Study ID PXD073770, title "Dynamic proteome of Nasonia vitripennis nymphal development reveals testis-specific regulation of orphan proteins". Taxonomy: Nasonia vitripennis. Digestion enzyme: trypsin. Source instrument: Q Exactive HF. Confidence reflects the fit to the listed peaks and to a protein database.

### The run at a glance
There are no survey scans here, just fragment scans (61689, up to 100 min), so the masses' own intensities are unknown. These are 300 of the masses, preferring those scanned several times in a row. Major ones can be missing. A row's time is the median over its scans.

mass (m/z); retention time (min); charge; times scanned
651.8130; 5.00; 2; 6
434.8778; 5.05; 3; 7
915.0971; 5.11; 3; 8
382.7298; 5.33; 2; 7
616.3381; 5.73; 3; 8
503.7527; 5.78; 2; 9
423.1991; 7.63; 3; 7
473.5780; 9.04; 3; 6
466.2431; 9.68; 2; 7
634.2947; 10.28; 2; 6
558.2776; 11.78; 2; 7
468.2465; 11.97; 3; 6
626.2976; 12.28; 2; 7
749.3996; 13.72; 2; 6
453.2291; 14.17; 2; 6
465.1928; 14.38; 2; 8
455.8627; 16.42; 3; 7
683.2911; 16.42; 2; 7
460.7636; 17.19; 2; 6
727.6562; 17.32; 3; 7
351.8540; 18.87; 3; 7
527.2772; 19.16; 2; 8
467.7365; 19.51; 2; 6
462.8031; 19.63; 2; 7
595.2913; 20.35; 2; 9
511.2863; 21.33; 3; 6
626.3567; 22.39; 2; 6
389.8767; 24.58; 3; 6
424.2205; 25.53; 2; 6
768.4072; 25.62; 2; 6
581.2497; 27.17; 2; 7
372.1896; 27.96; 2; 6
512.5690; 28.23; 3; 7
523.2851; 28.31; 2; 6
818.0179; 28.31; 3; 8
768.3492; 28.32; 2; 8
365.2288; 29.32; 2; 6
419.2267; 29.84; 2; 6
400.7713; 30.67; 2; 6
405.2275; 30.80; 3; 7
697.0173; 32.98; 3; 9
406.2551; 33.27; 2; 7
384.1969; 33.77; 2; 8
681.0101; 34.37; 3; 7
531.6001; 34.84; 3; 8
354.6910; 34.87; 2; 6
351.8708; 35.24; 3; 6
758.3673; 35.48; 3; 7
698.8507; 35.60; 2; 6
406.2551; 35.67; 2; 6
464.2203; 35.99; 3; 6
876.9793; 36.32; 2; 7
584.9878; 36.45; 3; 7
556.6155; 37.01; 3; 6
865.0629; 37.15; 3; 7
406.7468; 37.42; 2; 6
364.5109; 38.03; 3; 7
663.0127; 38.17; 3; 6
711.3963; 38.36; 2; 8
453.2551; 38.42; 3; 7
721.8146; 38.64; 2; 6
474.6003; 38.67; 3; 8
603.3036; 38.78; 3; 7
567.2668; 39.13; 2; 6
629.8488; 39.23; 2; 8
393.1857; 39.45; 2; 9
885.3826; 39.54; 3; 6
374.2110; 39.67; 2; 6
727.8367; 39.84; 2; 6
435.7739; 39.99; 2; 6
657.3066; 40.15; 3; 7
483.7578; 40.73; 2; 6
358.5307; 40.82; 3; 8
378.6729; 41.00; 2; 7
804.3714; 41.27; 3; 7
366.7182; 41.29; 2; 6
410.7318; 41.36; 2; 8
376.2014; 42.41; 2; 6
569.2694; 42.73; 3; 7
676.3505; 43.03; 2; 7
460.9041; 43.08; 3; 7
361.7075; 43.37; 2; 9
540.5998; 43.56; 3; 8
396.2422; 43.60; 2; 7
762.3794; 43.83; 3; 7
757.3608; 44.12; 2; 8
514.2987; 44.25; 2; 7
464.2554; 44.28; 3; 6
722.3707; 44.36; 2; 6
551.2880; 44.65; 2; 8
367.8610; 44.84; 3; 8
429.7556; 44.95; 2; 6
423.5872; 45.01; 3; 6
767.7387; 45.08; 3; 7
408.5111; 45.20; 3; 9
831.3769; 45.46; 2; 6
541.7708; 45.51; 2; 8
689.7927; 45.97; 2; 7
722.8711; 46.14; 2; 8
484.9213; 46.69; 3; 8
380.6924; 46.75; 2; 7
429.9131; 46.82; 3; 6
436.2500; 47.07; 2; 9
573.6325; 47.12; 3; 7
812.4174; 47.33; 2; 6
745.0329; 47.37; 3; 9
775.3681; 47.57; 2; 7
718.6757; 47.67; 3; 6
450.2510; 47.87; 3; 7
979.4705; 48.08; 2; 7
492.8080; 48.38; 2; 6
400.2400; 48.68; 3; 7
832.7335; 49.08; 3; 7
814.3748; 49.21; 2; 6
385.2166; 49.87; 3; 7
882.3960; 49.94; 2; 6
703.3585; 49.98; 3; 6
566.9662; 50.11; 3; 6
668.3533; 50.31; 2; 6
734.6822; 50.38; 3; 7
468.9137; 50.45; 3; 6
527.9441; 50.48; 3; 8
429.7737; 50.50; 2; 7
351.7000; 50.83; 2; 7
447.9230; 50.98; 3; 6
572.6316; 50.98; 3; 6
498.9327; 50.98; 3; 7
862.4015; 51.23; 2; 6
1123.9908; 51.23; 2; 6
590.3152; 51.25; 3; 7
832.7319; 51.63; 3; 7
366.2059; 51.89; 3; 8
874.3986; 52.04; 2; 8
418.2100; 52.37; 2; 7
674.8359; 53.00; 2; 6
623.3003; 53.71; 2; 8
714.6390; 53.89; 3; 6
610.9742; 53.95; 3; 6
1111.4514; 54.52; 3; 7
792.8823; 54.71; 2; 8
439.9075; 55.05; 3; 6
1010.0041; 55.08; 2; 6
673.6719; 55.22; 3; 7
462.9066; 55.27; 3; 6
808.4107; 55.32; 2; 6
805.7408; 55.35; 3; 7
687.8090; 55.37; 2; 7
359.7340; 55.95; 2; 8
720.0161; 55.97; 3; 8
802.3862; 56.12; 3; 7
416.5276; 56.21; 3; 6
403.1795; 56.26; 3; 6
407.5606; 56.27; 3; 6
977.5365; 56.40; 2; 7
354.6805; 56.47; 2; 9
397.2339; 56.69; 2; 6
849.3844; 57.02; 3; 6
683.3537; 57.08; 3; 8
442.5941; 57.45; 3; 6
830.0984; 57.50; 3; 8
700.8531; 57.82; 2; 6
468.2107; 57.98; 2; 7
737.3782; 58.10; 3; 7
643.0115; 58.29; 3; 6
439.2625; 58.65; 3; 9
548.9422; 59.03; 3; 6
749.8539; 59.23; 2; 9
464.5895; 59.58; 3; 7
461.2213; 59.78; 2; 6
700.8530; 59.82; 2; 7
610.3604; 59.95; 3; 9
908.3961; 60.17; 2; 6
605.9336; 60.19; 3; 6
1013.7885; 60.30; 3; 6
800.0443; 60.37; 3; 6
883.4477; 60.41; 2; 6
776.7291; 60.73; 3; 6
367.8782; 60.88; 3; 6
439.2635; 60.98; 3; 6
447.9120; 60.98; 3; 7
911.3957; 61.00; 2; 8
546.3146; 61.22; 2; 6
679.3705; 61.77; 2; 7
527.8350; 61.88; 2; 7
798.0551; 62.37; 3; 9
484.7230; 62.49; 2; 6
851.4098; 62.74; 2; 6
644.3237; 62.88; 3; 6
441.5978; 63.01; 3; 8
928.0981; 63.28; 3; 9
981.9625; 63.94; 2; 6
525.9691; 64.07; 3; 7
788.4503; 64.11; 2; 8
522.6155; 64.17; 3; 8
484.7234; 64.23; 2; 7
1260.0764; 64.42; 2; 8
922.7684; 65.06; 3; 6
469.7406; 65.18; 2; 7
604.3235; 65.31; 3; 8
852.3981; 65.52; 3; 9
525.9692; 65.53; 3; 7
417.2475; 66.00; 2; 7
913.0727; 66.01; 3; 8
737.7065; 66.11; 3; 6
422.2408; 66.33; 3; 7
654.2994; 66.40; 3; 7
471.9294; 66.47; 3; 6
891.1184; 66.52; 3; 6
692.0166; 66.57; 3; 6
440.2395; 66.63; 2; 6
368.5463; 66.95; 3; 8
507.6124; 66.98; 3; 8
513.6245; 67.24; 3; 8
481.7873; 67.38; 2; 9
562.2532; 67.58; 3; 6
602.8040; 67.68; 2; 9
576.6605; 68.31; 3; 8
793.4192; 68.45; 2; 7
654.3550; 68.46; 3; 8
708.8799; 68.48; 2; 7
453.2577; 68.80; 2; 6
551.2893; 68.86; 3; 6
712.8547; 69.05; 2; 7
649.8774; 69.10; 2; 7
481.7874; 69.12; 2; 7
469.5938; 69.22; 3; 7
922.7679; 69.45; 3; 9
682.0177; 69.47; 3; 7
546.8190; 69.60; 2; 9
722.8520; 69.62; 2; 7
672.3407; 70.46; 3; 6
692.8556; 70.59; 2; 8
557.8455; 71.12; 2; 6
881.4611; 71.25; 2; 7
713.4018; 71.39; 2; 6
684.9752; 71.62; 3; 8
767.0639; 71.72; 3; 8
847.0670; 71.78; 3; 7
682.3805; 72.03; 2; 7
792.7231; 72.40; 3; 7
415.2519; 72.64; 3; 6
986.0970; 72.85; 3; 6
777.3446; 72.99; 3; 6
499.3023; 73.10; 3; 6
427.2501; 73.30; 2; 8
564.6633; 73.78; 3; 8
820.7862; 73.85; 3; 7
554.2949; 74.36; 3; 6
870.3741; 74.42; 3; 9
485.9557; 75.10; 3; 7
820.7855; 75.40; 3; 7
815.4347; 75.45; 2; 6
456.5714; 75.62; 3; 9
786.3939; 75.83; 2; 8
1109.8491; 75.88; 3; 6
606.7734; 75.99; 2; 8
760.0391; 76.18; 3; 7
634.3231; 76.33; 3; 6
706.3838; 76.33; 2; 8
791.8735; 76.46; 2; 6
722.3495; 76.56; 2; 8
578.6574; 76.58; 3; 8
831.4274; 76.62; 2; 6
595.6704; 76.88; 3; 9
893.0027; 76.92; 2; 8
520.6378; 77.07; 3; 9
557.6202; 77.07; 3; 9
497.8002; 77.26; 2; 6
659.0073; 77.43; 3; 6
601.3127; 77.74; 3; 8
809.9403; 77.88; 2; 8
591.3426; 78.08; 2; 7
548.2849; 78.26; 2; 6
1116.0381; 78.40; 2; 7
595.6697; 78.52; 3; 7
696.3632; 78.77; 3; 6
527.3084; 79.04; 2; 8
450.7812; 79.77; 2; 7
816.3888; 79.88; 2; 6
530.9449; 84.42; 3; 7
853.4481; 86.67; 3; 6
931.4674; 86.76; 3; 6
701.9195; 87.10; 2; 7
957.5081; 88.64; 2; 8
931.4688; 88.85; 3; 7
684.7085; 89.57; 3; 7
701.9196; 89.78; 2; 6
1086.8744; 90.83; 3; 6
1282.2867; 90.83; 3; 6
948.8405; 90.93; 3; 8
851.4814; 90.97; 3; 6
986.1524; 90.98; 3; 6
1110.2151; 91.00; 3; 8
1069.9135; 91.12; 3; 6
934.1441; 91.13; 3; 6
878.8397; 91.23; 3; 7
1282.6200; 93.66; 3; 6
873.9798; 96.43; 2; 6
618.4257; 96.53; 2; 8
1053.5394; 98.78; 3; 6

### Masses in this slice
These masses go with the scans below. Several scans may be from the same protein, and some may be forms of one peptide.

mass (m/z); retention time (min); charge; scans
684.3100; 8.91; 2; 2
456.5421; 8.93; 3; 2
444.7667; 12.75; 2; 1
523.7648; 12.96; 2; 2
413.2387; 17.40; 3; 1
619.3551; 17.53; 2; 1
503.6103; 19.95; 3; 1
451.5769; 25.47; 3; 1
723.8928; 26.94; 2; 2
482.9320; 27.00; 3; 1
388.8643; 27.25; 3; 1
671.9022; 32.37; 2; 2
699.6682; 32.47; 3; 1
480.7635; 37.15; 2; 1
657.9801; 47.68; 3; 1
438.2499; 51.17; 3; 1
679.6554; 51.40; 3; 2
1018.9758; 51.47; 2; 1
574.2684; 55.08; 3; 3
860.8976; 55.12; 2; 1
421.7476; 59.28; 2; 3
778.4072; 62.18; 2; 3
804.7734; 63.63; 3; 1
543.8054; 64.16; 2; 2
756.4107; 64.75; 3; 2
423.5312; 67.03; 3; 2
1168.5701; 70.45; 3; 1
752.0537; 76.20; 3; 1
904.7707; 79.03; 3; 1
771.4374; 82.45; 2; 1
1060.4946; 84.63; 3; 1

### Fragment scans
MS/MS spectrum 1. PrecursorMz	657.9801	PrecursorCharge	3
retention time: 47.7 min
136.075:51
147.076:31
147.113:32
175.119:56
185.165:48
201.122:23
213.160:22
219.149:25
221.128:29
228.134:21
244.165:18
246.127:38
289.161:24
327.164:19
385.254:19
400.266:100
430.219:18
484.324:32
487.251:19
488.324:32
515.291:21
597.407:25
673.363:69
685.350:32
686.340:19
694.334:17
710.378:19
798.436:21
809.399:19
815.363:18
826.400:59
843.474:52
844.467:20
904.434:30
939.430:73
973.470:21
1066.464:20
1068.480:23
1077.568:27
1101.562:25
Match: LDNNQYM(+15.99)SFGLSADPKR
Conf.: probable
Next best: n/a
Source protein: Protein Skeletor (A0A7M7QIP1)
Labelled peaks: 136.08 Y immonium, 175.12 y1, 201.12 a2, 400.27 y3, 515.29 y4, 673.36 y6, 694.33 y12++, 843.47 y8, 1077.57 y10

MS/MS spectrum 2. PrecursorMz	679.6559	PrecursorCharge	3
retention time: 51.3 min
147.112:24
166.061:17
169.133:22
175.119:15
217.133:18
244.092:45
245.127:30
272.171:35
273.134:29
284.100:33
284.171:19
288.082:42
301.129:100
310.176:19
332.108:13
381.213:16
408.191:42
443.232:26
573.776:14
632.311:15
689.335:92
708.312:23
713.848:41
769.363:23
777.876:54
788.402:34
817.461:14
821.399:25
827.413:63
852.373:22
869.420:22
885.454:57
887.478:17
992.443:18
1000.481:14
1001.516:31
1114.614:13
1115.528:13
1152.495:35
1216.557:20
Match: YHPFYITDDPVGGYQHK
Conf.: confident
Next best: n/a
Source protein: Protein Skeletor (A0A7M7QIP1)
Labelled peaks: 147.11 y1, 217.13 internal-PF-CO, 245.13 internal-PF, 284.17 y2, 301.13 b2, 332.11 internal-TDD, 408.19 internal-PFY, 443.23 y8++, 632.31 y5, 689.34 y6, 708.31 b5, 788.40 y7, 821.40 b6, 885.45 y8, 1000.48 y9, 1152.50 b9, 1216.56 y11

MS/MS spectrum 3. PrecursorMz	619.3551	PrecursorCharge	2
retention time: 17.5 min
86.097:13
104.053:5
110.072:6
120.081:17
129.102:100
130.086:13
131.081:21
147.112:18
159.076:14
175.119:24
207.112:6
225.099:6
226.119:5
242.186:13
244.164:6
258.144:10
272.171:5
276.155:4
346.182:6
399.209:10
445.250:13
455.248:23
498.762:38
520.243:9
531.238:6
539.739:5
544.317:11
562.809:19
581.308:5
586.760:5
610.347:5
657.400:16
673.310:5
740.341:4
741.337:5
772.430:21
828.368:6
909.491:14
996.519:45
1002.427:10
Match: IKSHDLVVGNR
Conf.: confident
Next best: n/a
Source protein: Uncharacterized protein (A0A7M7IVX4)
Labelled peaks: 86.10 L/I immonium, 110.07 H immonium, 175.12 y1, 225.10 internal-SH, 242.19 b2, 346.18 y3, 445.25 y4, 455.25 y8++, 498.76 y9++, 544.32 y5, 562.81 y10++, 581.31 b5, 610.35 precursor-H2O++, 657.40 y6, 772.43 y7, 909.49 y8, 996.52 y9

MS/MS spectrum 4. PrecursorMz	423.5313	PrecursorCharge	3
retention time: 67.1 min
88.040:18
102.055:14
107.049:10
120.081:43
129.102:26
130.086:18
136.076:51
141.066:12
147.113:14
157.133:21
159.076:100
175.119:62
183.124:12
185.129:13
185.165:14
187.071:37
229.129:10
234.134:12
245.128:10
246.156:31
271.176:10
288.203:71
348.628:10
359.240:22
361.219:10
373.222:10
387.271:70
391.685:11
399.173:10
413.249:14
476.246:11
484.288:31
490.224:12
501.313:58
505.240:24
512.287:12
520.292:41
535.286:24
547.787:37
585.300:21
Match: no confident match

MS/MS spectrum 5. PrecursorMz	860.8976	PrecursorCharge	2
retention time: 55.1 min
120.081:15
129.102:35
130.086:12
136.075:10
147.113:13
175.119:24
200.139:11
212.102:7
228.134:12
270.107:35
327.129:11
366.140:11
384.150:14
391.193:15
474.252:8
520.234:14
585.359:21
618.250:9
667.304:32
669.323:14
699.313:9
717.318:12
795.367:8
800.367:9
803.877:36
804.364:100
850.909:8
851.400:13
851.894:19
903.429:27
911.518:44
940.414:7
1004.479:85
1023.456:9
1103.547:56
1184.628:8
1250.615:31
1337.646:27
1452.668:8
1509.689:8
Match: GGPGDSFVTVHFESER
Conf.: confident
Next best: n/a
Source protein: Uncharacterized protein (A0A7M7IVX4)
Labelled peaks: 120.08 F immonium, 175.12 y1, 212.10 b3, 270.11 internal-PGD, 327.13 internal-GPGD, 366.14 b5-H2O, 384.15 b5, 391.19 y3, 520.23 y4, 618.25 b7, 667.30 y5, 669.32 y11++, 699.31 b8-H2O, 717.32 b8, 795.37 y14-NH3++, 803.88 y14++, 804.36 y6, 851.89 precursor-H2O++, 903.43 y7, 1004.48 y8, 1103.55 y9, 1250.62 y10, 1337.65 y11, 1452.67 y12, 1509.69 y13

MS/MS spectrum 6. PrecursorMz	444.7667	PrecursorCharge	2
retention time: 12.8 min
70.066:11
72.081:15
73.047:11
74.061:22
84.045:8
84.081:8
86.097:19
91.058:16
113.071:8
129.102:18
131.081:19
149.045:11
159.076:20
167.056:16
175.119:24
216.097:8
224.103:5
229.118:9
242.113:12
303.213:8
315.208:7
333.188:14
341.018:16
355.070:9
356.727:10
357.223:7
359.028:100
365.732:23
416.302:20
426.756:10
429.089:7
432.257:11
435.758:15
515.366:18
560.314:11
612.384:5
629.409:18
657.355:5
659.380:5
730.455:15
Match: GTTNVLKR
Conf.: confident
Next best: n/a
Source protein: Protein Skeletor (A0A7M7QIP1)
Labelled peaks: 72.08 V immonium, 74.06 T immonium, 84.08 K-NH3 immonium, 86.10 L/I immonium, 131.08 a2, 159.08 b2, 175.12 y1, 216.10 internal-TN, 242.11 b3-H2O, 303.21 y2, 315.21 y5++, 356.73 y6-H2O++, 365.73 y6++, 416.30 y3, 435.76 precursor-H2O++, 515.37 y4, 612.38 y5-NH3, 629.41 y5, 730.46 y6

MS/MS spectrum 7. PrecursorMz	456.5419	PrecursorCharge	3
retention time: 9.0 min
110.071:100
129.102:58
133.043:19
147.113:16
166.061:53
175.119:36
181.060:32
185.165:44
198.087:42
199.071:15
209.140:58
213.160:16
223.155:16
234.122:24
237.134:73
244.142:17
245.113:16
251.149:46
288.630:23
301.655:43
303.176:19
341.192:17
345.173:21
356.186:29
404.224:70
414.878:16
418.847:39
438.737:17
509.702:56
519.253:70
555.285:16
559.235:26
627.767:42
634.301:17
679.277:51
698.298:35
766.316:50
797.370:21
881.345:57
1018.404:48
Match: IHVHDSC(+57.02)DTQR
Conf.: confident
Next best: n/a
Source protein: Protein Skeletor (A0A7M7QIP1)
Labelled peaks: 110.07 H immonium, 133.04 C(cam) immonium, 175.12 y1, 209.14 internal-HV-CO, 223.16 a2, 237.13 internal-HV, 244.14 b4++, 251.15 b2, 301.66 b5++, 303.18 y2, 345.17 b6++, 404.22 y3, 418.85 y10+++, 509.70 y8++, 519.25 y4, 559.24 y9++, 627.77 y10++, 679.28 y5, 766.32 y6, 881.35 y7, 1018.40 y8

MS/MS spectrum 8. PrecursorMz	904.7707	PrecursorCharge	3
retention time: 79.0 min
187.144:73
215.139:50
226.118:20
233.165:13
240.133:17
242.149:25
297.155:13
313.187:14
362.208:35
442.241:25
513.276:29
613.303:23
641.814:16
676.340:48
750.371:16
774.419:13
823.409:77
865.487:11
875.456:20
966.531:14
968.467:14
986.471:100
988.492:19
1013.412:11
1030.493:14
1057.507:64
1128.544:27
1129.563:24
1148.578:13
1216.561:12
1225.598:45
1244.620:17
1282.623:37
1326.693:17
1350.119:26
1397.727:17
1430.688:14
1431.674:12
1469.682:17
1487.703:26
Match: TLFIKDFTYDGEGPAAYFYAGHTK
Conf.: confident
Next best: n/a
Source protein: Protein Skeletor (A0A7M7QIP1)
Labelled peaks: 187.14 a2, 215.14 b2, 226.12 internal-GPA, 240.13 internal-PAA, 297.16 internal-GPAA, 362.21 b3, 442.24 y4, 513.28 y5, 613.30 y11++, 641.81 y12++, 676.34 y6, 823.41 y7, 865.49 b7, 966.53 b8, 968.47 y8-H2O, 986.47 y8, 1057.51 y9, 1128.54 y10, 1225.60 y11, 1244.62 b10, 1282.62 y12, 1430.69 b12, 1469.68 b13-H2O, 1487.70 b13

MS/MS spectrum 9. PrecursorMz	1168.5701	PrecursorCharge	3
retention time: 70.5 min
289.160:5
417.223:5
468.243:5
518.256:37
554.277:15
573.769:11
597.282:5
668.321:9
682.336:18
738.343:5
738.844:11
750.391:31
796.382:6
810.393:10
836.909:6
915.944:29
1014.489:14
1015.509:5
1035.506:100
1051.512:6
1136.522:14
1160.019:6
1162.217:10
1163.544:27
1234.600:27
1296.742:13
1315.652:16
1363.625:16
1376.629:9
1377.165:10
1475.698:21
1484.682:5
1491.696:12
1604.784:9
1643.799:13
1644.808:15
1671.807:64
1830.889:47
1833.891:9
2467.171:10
Match: FIEFGRPPAWNC(+57.02)PVPELQEAQPQQQHQNR via the M+2 peak
Conf.: confident
Next best: n/a
Source protein: Protein Skeletor (A0A7M7QIP1)
Labelled peaks: 289.16 y2, 417.22 y3, 468.24 internal-PELQ, 518.26 y8++, 554.28 y4, 573.77 y9-NH3++, 597.28 internal-PELQE, 668.32 internal-PELQEA, 682.34 y5, 738.34 b12++, 738.84 b12++ isotope, 750.39 b6, 810.39 y6, 915.94 y15++, 1035.51 y8, 1162.22 precursor-NH3+++, 1234.60 y10, 1315.65 b11, 1363.63 y11, 1475.70 b12, 1491.70 y12, 1604.78 y13, 1643.80 a14, 1644.81 a14 isotope, 1671.81 b14, 1830.89 y15, 2467.17 b21

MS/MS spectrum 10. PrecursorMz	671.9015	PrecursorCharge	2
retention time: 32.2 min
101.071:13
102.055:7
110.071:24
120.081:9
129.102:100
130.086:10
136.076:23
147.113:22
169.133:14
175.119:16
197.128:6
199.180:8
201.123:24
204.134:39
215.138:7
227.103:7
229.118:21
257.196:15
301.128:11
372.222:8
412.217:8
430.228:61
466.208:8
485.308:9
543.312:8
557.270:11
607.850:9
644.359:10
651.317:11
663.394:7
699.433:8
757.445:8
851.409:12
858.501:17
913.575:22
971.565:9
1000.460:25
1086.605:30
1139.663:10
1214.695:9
Match: KKDITLTLPEGK
Conf.: confident
Next best: n/a
Source protein: Protein Skeletor (A0A7M7QIP1)
Labelled peaks: 102.06 E immonium, 129.10 y1-H2O, 130.09 y1-NH3, 147.11 y1, 197.13 internal-IT-H2O, 201.12 internal-DI-CO, 204.13 y2, 215.14 internal-IT, 227.10 internal-PE, 229.12 internal-DI, 257.20 b2, 372.22 b3, 412.22 y4-H2O, 430.23 y4, 485.31 b4, 543.31 y5, 607.85 y11++, 644.36 y6, 663.39 precursor-NH3++, 699.43 b6, 757.45 y7, 858.50 y8, 913.58 b8, 971.57 y9, 1086.61 y10, 1139.66 b10, 1214.70 y11

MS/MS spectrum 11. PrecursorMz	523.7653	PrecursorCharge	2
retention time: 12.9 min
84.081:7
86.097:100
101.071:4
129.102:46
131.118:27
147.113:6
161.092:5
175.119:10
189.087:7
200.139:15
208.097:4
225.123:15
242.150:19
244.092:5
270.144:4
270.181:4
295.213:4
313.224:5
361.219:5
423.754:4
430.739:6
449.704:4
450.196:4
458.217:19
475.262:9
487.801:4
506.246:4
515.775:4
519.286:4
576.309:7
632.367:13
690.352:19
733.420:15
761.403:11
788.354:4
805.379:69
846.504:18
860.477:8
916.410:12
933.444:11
Match: IQDNTNSVR
Conf.: confident
Next best: n/a
Source protein: Protein Skeletor (A0A7M7QIP1)
Labelled peaks: 86.10 L/I immonium, 101.07 Q immonium, 175.12 y1, 225.12 b2-NH3, 242.15 b2, 244.09 internal-QD, 361.22 y3, 458.22 y8-H2O++, 475.26 y4, 576.31 y5, 690.35 y6, 788.35 y7-NH3, 805.38 y7, 916.41 y8-NH3, 933.44 y8
Another precursor seems to contribute: AKLTLSERK, charge 2, m/z 523.32; its peaks: 147.11 y1, 200.14 b2, 313.22 b3, 519.29 y4, 733.42 y6, 846.50 y7

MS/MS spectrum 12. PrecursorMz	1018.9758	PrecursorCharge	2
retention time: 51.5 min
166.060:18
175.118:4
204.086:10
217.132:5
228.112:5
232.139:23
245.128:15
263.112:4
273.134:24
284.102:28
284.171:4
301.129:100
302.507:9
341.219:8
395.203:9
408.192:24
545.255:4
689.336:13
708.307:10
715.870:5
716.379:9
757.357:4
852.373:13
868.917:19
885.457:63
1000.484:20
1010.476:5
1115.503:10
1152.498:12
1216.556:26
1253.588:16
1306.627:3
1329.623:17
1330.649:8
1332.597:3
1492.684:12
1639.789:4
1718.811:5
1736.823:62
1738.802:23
Same neutral mass as scan 2, at another charge and at about the same time. Shared peaks include that scan's b2, b5, b9, y2, y6, y8, y9 and y11.
Match: YHPFYITDDPVGGYQHK
Conf.: confident
Next best: n/a
Source protein: Protein Skeletor (A0A7M7QIP1)
Labelled peaks: 217.13 internal-PF-CO, 245.13 internal-PF, 273.13 a2, 284.17 y2, 301.13 b2, 395.20 y3-NH3, 408.19 internal-PFY, 545.26 b4, 689.34 y6, 708.31 b5, 868.92 y15++, 885.46 y8, 1000.48 y9, 1010.48 precursor-NH3++, 1115.50 y10, 1152.50 b9, 1216.56 y11, 1329.62 y12, 1492.68 y13, 1639.79 y14, 1718.81 y15-H2O, 1736.82 y15

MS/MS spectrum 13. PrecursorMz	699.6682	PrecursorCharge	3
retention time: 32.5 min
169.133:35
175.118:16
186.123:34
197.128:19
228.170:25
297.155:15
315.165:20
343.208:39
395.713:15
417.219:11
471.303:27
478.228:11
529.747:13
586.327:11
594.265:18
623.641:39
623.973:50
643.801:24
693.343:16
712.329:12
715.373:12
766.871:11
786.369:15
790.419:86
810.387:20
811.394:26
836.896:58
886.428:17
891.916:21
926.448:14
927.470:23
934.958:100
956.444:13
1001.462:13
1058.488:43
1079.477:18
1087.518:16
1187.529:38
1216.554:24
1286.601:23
Match: GKEYSFVVEGGNDEDKPAR
Conf.: confident
Next best: n/a
Source protein: Protein Skeletor (A0A7M7QIP1)
Labelled peaks: 175.12 y1, 186.12 b2, 297.16 b3-H2O, 315.17 b3, 343.21 y3, 471.30 y4, 478.23 b4, 529.75 y10++, 586.33 y5, 594.27 y11++, 643.80 y12++, 693.34 y13++, 712.33 b6, 715.37 y6, 766.87 y14++, 810.39 y15++, 811.39 b7, 891.92 y16++, 956.44 y17++, 1001.46 y9, 1058.49 y10, 1187.53 y11, 1286.60 y12

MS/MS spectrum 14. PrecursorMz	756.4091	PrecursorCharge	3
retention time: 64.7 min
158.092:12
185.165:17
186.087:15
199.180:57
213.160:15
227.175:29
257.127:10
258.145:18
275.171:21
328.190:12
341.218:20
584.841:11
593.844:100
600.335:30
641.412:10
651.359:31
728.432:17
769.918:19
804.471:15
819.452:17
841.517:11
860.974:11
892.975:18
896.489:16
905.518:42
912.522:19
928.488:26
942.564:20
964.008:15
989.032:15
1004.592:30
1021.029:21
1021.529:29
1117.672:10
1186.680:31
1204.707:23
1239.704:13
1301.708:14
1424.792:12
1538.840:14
Match: LLNAAM(+15.99)VNGYSIVTYQRPLK
Conf.: confident
Next best: n/a
Source protein: Protein Skeletor (A0A7M7QIP1)
Labelled peaks: 158.09 internal-NA-CO, 185.17 internal-IV-CO, 186.09 internal-NA, 199.18 a2, 213.16 internal-IV, 227.18 b2, 341.22 b3, 593.84 y10-H2O++, 641.41 y5, 769.92 y13++, 804.47 y6, 819.45 y14++, 860.97 y15-CH4SO++, 892.98 y15++, 896.49 y16-CH4SO++, 905.52 y7, 928.49 y16++, 964.01 y17++, 989.03 y18-CH4SO++, 1004.59 y8, 1021.03 y18++, 1021.53 y18++ isotope, 1117.67 y9, 1204.71 y10, 1424.79 y12, 1538.84 y13

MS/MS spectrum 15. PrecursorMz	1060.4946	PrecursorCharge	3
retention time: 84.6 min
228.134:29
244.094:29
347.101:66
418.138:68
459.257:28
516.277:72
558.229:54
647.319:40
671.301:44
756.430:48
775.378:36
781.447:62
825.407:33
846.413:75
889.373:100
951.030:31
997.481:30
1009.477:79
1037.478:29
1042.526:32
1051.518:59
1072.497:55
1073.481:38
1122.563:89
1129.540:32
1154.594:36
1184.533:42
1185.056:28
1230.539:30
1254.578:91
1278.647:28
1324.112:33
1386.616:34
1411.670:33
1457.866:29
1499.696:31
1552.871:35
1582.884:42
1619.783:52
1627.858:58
Match: NGAWEIPPIEC(+57.02)YEPEDGVLYAQMGPTGGK via the M+1 peak
Conf.: probable
Next best: n/a
Source protein: Protein Skeletor (A0A7M7QIP1)
Labelled peaks: 459.26 y5, 516.28 y6, 558.23 b5, 647.32 y7, 775.38 y8, 846.41 y9, 1009.48 y10, 1122.56 y11, 1254.58 y23++, 1278.65 y13, 1619.78 y16

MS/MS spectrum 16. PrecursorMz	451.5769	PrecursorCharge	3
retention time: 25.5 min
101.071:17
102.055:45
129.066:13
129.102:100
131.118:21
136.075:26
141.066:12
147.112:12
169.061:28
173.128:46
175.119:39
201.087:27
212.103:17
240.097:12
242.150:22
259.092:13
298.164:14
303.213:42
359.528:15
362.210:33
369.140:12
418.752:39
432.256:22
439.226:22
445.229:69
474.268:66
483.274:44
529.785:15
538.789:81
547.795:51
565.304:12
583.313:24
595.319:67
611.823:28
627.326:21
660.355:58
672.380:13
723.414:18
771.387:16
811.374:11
Match: VPDENGKEVPLR
Conf.: possible
Next best: n/a
Source protein: Protein Skeletor (A0A7M7QIP1), if the peptide is right
Labelled peaks: 102.06 E immonium, 175.12 y1, 627.33 y11++

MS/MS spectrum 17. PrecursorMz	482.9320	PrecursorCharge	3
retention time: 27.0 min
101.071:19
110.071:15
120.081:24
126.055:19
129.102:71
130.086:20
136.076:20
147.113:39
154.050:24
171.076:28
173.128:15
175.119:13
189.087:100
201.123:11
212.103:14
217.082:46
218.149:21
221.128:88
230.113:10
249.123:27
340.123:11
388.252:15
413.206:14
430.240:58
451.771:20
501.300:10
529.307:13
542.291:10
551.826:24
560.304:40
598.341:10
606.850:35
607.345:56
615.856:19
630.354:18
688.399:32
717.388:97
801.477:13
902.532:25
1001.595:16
Match: SEQTVTIKGDGIAK
Conf.: confident
Next best: n/a
Source protein: Uncharacterized protein (A0A7M7IVX4)
Labelled peaks: 101.07 Q immonium, 129.10 y1-H2O, 130.09 y1-NH3, 147.11 y1, 189.09 a2, 201.12 y2-NH3, 212.10 internal-QT-H2O, 217.08 b2, 218.15 y2, 230.11 internal-QT, 388.25 y4, 451.77 y9++, 501.30 y10++, 542.29 y6-H2O, 551.83 y11++, 560.30 y6, 606.85 y12-H2O++, 607.35 y12-NH3++, 615.86 y12++, 688.40 y7, 801.48 y8, 902.53 y9, 1001.60 y10

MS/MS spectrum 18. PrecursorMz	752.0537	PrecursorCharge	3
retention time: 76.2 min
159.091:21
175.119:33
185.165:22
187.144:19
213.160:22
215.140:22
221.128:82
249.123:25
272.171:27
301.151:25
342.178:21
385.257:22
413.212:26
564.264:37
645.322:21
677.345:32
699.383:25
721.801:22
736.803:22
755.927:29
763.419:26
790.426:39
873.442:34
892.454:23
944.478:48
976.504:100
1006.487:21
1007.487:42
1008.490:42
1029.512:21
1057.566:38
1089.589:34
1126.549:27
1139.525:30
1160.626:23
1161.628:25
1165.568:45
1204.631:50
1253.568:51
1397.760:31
Match: (+42.01)-ADDGETIISSEEDLIIVHKK
Conf.: possible
Next best: n/a
Source protein: OTU domain-containing protein (100121737, A0A7M7G6P5), if the peptide is right
Labelled peaks: 699.38 y12++, 755.93 y13++, 1397.76 y12
Another precursor seems to contribute: VNQAIWLLC(+57.02)TGAR, charge 2, m/z 751.40; its peaks: 175.12 y1, 342.18 b3, 413.21 b4, 677.35 y6, 790.43 y7, 976.50 y8, 1089.59 y9, 1160.63 y10

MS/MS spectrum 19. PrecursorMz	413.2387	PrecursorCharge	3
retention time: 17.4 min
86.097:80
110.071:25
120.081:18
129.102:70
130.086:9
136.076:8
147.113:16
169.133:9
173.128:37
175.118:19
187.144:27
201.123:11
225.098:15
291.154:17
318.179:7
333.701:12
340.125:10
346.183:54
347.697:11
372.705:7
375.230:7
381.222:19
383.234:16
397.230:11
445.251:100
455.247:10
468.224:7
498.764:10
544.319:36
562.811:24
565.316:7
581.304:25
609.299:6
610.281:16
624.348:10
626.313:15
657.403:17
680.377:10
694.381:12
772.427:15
Same neutral mass as scan 3, at another charge and at about the same time. Recurring here: scan 3's y3, y4, y5, y6, y7, y8++, y9++ and y10++.
Match: IKSHDLVVGNR
Conf.: confident
Next best: n/a
Source protein: Uncharacterized protein (A0A7M7IVX4)
Labelled peaks: 86.10 L/I immonium, 110.07 H immonium, 175.12 y1, 225.10 internal-SH, 291.15 b5++, 340.13 internal-SHD, 346.18 y3, 347.70 b6++, 397.23 b7++, 445.25 y4, 455.25 y8++, 498.76 y9++, 544.32 y5, 562.81 y10++, 581.30 b5, 657.40 y6, 694.38 b6, 772.43 y7

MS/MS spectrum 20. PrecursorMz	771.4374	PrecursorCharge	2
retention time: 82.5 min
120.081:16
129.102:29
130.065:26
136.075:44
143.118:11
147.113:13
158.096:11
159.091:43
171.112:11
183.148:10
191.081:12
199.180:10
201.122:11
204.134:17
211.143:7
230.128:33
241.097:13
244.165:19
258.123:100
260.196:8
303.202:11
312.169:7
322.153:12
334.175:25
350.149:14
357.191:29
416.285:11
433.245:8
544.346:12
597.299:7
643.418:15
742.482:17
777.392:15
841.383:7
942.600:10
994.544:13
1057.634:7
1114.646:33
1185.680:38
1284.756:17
Match: WAVAGDSIVVQLVGK
Conf.: confident
Next best: n/a
Source protein: Protein Skeletor (A0A7M7QIP1)
Labelled peaks: 129.10 y1-H2O, 143.12 internal-AV-CO, 147.11 y1, 159.09 W immonium, 171.11 internal-AV, 201.12 internal-SI, 204.13 y2, 230.13 a2, 258.12 b2, 303.20 y3, 357.19 b3, 416.29 y4, 544.35 y5, 643.42 y6, 742.48 y7, 942.60 y9, 1057.63 y10, 1114.65 y11, 1185.68 y12, 1284.76 y13

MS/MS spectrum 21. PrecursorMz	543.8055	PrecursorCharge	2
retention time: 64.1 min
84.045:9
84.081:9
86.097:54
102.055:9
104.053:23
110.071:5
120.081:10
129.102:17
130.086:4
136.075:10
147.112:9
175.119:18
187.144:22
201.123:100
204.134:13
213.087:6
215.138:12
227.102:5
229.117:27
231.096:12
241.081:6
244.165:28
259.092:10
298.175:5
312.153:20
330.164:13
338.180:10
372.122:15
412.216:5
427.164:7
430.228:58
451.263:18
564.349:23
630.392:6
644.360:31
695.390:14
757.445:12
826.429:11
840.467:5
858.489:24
Against scan 10, this peptide measures about 256.19 Da lighter. Recurring here: that scan's y1, y2, y4, y6, y7 and y8. Shifted by that mass: that scan's b4 to 229.12 (b2 here).
Match: DITLTLPEGK
Conf.: confident
Next best: n/a
Source protein: Protein Skeletor (A0A7M7QIP1)
Labelled peaks: 84.05 E-H2O immonium, 84.08 K-NH3 immonium, 86.10 L/I immonium, 102.06 E immonium, 129.10 y1-H2O, 130.09 y1-NH3, 147.11 y1, 187.14 internal-IT-CO, 201.12 a2, 204.13 y2, 215.14 internal-IT, 227.10 internal-PE, 229.12 b2, 312.15 b3-H2O, 330.16 b3, 412.22 y4-H2O, 430.23 y4, 644.36 y6, 757.45 y7, 858.49 y8

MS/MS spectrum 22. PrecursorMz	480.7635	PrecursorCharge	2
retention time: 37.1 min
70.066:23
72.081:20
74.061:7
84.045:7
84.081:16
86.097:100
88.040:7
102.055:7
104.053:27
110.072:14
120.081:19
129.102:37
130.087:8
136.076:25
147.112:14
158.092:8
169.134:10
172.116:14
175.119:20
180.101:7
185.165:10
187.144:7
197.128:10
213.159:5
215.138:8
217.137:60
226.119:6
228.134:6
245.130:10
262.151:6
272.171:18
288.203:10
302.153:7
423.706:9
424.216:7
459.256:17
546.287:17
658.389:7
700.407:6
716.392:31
Match: MLGISPQSK
Conf.: confident
Next best: n/a
Source protein: Protein Skeletor (A0A7M7QIP1)
Labelled peaks: 70.07 P immonium, 84.05 Q-NH3 immonium, 84.08 K-NH3 immonium, 86.10 L/I immonium, 104.05 M immonium, 129.10 y1-H2O, 130.09 y1-NH3, 147.11 y1, 217.14 a2, 226.12 internal-PQ, 245.13 b2, 302.15 b3, 459.26 y4, 546.29 y5, 716.39 y7

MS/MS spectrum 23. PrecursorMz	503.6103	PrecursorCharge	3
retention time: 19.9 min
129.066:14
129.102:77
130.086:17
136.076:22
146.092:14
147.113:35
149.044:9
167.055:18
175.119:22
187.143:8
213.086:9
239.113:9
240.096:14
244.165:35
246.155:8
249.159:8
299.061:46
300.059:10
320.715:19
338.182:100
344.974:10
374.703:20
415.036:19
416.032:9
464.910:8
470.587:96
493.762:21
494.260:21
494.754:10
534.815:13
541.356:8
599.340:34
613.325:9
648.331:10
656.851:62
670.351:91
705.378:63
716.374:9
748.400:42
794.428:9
Match: VPDENGKEVPLRR
Conf.: confident
Next best: n/a
Source protein: Protein Skeletor (A0A7M7QIP1)
Labelled peaks: 175.12 y1, 320.72 y5++, 470.59 y12+++, 534.82 y9++, 541.36 y4, 599.34 y10++, 648.33 y11-NH3++, 656.85 y11++, 705.38 y12++

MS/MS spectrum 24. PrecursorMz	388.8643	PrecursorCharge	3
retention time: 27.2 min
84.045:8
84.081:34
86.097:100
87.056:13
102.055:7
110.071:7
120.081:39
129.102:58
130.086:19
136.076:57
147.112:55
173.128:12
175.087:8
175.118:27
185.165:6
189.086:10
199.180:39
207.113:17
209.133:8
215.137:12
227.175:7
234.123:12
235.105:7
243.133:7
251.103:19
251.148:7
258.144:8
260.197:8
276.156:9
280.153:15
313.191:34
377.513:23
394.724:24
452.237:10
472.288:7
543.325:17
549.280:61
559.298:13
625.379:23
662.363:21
Match: NFDYPRPQK
Conf.: confident
Next best: n/a
Source protein: Protein Skeletor (A0A7M7QIP1)
Labelled peaks: 84.05 Q-NH3 immonium, 84.08 K-NH3 immonium, 87.06 a1, 120.08 F immonium, 129.10 y1-H2O, 130.09 y1-NH3, 136.08 Y immonium, 147.11 y1, 234.12 a2, 258.14 y2-NH3, 313.19 y5++, 394.72 y6++, 452.24 y7++, 625.38 y5

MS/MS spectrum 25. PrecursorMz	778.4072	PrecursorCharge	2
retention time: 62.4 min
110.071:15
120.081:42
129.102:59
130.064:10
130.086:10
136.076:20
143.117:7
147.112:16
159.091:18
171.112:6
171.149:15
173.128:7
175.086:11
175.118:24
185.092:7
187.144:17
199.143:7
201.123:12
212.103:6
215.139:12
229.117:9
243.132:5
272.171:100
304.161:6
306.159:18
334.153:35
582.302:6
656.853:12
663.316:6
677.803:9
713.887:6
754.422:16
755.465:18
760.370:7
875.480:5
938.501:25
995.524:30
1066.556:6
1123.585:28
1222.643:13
Match: FWVGAGPSPSPQGIR
Conf.: confident
Next best: n/a
Source protein: Protein Skeletor (A0A7M7QIP1)
Labelled peaks: 120.08 F immonium, 159.09 W immonium, 175.12 y1, 306.16 a2, 334.15 b2, 754.42 y7, 938.50 y9, 995.52 y10, 1066.56 y11, 1123.59 y12, 1222.64 y13

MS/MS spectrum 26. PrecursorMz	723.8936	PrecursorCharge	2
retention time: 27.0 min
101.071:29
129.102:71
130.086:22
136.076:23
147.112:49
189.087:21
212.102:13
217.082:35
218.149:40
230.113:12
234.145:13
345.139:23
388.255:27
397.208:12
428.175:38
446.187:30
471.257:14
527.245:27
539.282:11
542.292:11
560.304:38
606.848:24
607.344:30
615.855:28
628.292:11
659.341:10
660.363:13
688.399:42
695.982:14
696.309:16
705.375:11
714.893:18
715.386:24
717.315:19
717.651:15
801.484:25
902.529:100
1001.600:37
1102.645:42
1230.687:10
Same neutral mass as scan 17, at another charge and at about the same time. The peaks in common include that scan's y2, y4, y6, y7, y8, y9, y10 and y12++.
Match: SEQTVTIKGDGIAK
Conf.: confident
Next best: n/a
Source protein: Uncharacterized protein (A0A7M7IVX4)
Labelled peaks: 101.07 Q immonium, 129.10 y1-H2O, 130.09 y1-NH3, 147.11 y1, 189.09 a2, 212.10 internal-QT-H2O, 217.08 b2, 218.15 y2, 230.11 internal-QT, 345.14 b3, 388.26 y4, 428.18 b4-H2O, 446.19 b4, 527.25 b5-H2O, 542.29 y6-H2O, 560.30 y6, 606.85 y12-H2O++, 607.34 y12-NH3++, 615.86 y12++, 628.29 b6-H2O, 688.40 y7, 714.89 precursor-H2O++, 715.39 precursor-NH3++, 801.48 y8, 902.53 y9, 1001.60 y10, 1102.65 y11

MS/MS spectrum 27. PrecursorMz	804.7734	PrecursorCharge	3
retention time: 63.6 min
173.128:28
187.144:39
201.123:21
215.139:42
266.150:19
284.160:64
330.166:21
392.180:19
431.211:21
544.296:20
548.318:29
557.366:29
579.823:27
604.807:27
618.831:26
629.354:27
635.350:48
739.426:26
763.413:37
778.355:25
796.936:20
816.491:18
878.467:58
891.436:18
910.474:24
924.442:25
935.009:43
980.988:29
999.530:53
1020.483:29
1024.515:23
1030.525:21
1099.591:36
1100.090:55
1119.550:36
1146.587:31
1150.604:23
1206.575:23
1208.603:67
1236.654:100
Match: ITSIEIYDLKPEGHSATPSILK
Conf.: probable
Next best: n/a
Source protein: Uncharacterized protein (A0A7M7IVX4)
Labelled peaks: 173.13 internal-SI-CO, 187.14 y3++, 201.12 internal-SI, 215.14 b2, 284.16 b3-H2O, 330.17 internal-SIE, 392.18 internal-IYD, 431.21 internal-TSIE, 544.30 b5, 557.37 y5, 579.82 b10-H2O++, 618.83 y12++, 739.43 y14++, 796.94 y15++, 878.47 y16++, 935.01 y17++, 999.53 y18++, 1099.59 y20++, 1100.09 y20++ isotope, 1236.65 y12
Another precursor seems to contribute: FKPLVSESC(+57.02)ASPSNFQSPYLR, charge 3, m/z 805.40; its peaks: 548.32 y4, 635.35 y5, 763.41 y6, 910.47 y7, 1024.52 y8, 1119.55 b10, 1206.58 b11, 1208.60 y10

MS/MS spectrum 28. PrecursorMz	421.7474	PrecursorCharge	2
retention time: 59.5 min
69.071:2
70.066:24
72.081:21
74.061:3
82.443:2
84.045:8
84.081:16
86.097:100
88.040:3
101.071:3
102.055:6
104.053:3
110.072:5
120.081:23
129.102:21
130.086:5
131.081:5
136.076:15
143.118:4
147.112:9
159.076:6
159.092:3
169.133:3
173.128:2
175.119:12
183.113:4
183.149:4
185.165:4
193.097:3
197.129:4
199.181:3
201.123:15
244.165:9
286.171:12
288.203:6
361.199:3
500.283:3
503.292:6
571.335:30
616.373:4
Match: SAIPLWR
Conf.: probable
Next best: n/a
Source protein: Uncharacterized protein (A0A7M7IVX4)
Labelled peaks: 70.07 P immonium, 86.10 L/I immonium, 131.08 a2, 159.08 b2, 159.09 W immonium, 175.12 y1, 244.17 a3, 286.17 y4++, 361.20 y2, 571.34 y4

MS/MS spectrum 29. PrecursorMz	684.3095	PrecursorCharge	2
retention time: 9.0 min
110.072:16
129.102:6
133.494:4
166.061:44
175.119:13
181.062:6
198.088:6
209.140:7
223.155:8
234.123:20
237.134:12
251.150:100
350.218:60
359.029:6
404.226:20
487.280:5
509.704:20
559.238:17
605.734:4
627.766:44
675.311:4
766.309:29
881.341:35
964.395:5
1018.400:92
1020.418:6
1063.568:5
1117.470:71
Same neutral mass as scan 7, in a different charge state and at about the same time. The peaks in common include that scan's y1, y3, y6, y7, y8, y8++, y9++ and y10++.
Match: IHVHDSC(+57.02)DTQR
Conf.: confident
Next best: n/a
Source protein: Protein Skeletor (A0A7M7QIP1)
Labelled peaks: 110.07 H immonium, 175.12 y1, 209.14 internal-HV-CO, 223.16 a2, 237.13 internal-HV, 251.15 b2, 350.22 b3, 404.23 y3, 487.28 b4, 509.70 y8++, 559.24 y9++, 627.77 y10++, 675.31 precursor-H2O++, 766.31 y6, 881.34 y7, 964.40 b8, 1018.40 y8, 1117.47 y9

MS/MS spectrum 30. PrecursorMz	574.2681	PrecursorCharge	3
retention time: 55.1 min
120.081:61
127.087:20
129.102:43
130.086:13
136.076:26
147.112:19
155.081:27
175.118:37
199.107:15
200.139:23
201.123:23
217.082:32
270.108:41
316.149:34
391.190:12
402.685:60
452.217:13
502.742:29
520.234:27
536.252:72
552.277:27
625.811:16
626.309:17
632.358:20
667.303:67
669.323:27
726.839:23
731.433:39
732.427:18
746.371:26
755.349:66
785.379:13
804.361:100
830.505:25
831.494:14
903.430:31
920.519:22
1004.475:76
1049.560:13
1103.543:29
Same neutral mass as scan 5, in a different charge state and at about the same time. Shared peaks include that scan's y3, y4, y5, y6, y7, y8, y9 and y11++.
Match: GGPGDSFVTVHFESER
Conf.: confident
Next best: n/a
Source protein: Uncharacterized protein (A0A7M7IVX4)
Labelled peaks: 120.08 F immonium, 127.09 internal-GP-CO, 155.08 internal-GP, 175.12 y1, 201.12 internal-VT, 217.08 internal-ES, 270.11 internal-PGD, 391.19 y3, 402.69 y6++, 452.22 y7++, 502.74 y8++, 520.23 y4, 536.25 y14+++, 552.28 y9++, 625.81 y10++, 626.31 y10++ isotope, 667.30 y5, 669.32 y11++, 726.84 y12++, 755.35 y13++, 804.36 y6, 903.43 y7, 1004.48 y8, 1103.54 y9

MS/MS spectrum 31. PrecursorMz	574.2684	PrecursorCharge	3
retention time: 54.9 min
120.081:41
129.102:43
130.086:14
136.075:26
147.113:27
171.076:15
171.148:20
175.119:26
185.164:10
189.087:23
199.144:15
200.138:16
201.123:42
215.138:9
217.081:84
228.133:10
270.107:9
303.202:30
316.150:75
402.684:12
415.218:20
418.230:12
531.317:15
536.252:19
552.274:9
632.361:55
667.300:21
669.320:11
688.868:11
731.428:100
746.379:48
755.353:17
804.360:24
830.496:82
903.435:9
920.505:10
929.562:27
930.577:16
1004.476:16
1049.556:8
The same precursor as scan 30 and at about the same time. Shared peaks include that scan's y6, y6++, y7, y8, y9++, y11++, y13++ and y14+++.
Match: GGPGDSFVTVHFESER
Conf.: confident
Next best: n/a
Source protein: Uncharacterized protein (A0A7M7IVX4)
Labelled peaks: 120.08 F immonium, 175.12 y1, 402.68 y6++, 536.25 y14+++, 552.27 y9++, 667.30 y5, 669.32 y11++, 755.35 y13++, 804.36 y6, 903.44 y7, 1004.48 y8
Another precursor seems to contribute: TDVVVTIDGVK, charge 2, m/z 573.32; its peaks: 147.11 y1, 217.08 b2, 303.20 y3, 316.15 b3, 415.22 b4, 418.23 y4, 632.36 y6, 731.43 y7, 830.50 y8, 929.56 y9

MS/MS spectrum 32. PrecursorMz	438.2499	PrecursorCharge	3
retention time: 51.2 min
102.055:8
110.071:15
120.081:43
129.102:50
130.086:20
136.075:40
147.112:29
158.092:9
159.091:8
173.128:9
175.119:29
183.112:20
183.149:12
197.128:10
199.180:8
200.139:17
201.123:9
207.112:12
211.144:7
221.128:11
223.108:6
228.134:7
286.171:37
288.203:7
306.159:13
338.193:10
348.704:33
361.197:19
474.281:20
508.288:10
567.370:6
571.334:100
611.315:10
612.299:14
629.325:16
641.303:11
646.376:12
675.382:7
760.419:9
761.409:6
Compared with scan 28, the neutral mass is about 470.25 Da heavier. The peaks in common include scan 28's y1, y2, y4 and y4++. Shifted by that mass: scan 28's b2 to 629.33 (b6 here).
Match: QVDKSAIPLWR
Conf.: confident
Next best: n/a
Source protein: Uncharacterized protein (A0A7M7IVX4)
Labelled peaks: 158.09 y1-NH3, 159.09 W immonium, 175.12 y1, 183.15 internal-IP-CO, 200.14 a2, 211.14 internal-IP, 228.13 b2, 286.17 y4++, 306.16 b6-H2O++, 361.20 y2, 474.28 y3, 571.33 y4, 611.32 b6-H2O, 612.30 b6-NH3, 629.33 b6

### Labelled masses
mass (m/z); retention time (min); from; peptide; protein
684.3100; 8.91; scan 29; IHVHDSC(+57.02)DTQR; Protein Skeletor (A0A7M7QIP1)
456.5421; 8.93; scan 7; IHVHDSC(+57.02)DTQR; Protein Skeletor (A0A7M7QIP1)
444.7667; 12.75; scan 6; GTTNVLKR; Protein Skeletor (A0A7M7QIP1)
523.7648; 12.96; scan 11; IQDNTNSVR; Protein Skeletor (A0A7M7QIP1)
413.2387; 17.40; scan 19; IKSHDLVVGNR; Uncharacterized protein (A0A7M7IVX4)
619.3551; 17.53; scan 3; IKSHDLVVGNR; Uncharacterized protein (A0A7M7IVX4)
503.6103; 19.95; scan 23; VPDENGKEVPLRR; Protein Skeletor (A0A7M7QIP1)
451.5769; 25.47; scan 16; VPDENGKEVPLR (only a guess); Protein Skeletor (A0A7M7QIP1), if the peptide is right
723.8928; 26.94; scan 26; SEQTVTIKGDGIAK; Uncharacterized protein (A0A7M7IVX4)
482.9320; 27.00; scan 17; SEQTVTIKGDGIAK; Uncharacterized protein (A0A7M7IVX4)
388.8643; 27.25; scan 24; NFDYPRPQK; Protein Skeletor (A0A7M7QIP1)
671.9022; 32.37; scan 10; KKDITLTLPEGK; Protein Skeletor (A0A7M7QIP1)
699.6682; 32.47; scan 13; GKEYSFVVEGGNDEDKPAR; Protein Skeletor (A0A7M7QIP1)
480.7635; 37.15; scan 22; MLGISPQSK; Protein Skeletor (A0A7M7QIP1)
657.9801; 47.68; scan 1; LDNNQYM(+15.99)SFGLSADPKR; Protein Skeletor (A0A7M7QIP1)
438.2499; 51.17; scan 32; QVDKSAIPLWR; Uncharacterized protein (A0A7M7IVX4)
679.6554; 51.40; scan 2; YHPFYITDDPVGGYQHK; Protein Skeletor (A0A7M7QIP1)
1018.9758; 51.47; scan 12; YHPFYITDDPVGGYQHK; Protein Skeletor (A0A7M7QIP1)
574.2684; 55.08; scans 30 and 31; GGPGDSFVTVHFESER; Uncharacterized protein (A0A7M7IVX4)
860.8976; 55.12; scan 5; GGPGDSFVTVHFESER; Uncharacterized protein (A0A7M7IVX4)
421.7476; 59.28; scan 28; SAIPLWR; Uncharacterized protein (A0A7M7IVX4)
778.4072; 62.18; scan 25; FWVGAGPSPSPQGIR; Protein Skeletor (A0A7M7QIP1)
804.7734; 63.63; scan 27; ITSIEIYDLKPEGHSATPSILK; Uncharacterized protein (A0A7M7IVX4)
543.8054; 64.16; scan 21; DITLTLPEGK; Protein Skeletor (A0A7M7QIP1)
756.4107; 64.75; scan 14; LLNAAM(+15.99)VNGYSIVTYQRPLK; Protein Skeletor (A0A7M7QIP1)
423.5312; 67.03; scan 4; unknown; -
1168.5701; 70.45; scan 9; FIEFGRPPAWNC(+57.02)PVPELQEAQPQQQHQNR via the M+2 peak; Protein Skeletor (A0A7M7QIP1)
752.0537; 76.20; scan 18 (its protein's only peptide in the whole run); (+42.01)-ADDGETIISSEEDLIIVHKK (uncertain); OTU domain-containing protein (A0A7M7G6P5), if the peptide is right (rests on one peptide)
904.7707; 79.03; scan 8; TLFIKDFTYDGEGPAAYFYAGHTK; Protein Skeletor (A0A7M7QIP1)
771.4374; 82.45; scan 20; WAVAGDSIVVQLVGK; Protein Skeletor (A0A7M7QIP1)
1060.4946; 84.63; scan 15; NGAWEIPPIEC(+57.02)YEPEDGVLYAQMGPTGGK via the M+1 peak; Protein Skeletor (A0A7M7QIP1)

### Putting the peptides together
- Scans 1, 2, 6, 7, 8, 9, 10, 11, 12, 13, 14, 15, 20, 21, 22, 23, 24, 25 and 29: 17 peptides of Protein Skeletor (A0A7M7QIP1). These scans cover residues 62-85, 99-106, 109-120, 147-155, 194-221, 271-279, 295-326, 371-399, 441-469, 508-536, 567-602 and 694-704 of its 738 residues. Scan 16 may belong here too.
- Scans 3, 5, 17, 19, 26, 27, 28, 30, 31 and 32: 6 peptides of Uncharacterized protein (A0A7M7IVX4). These scans cover residues 25-35 and 46-108 of its 121 residues.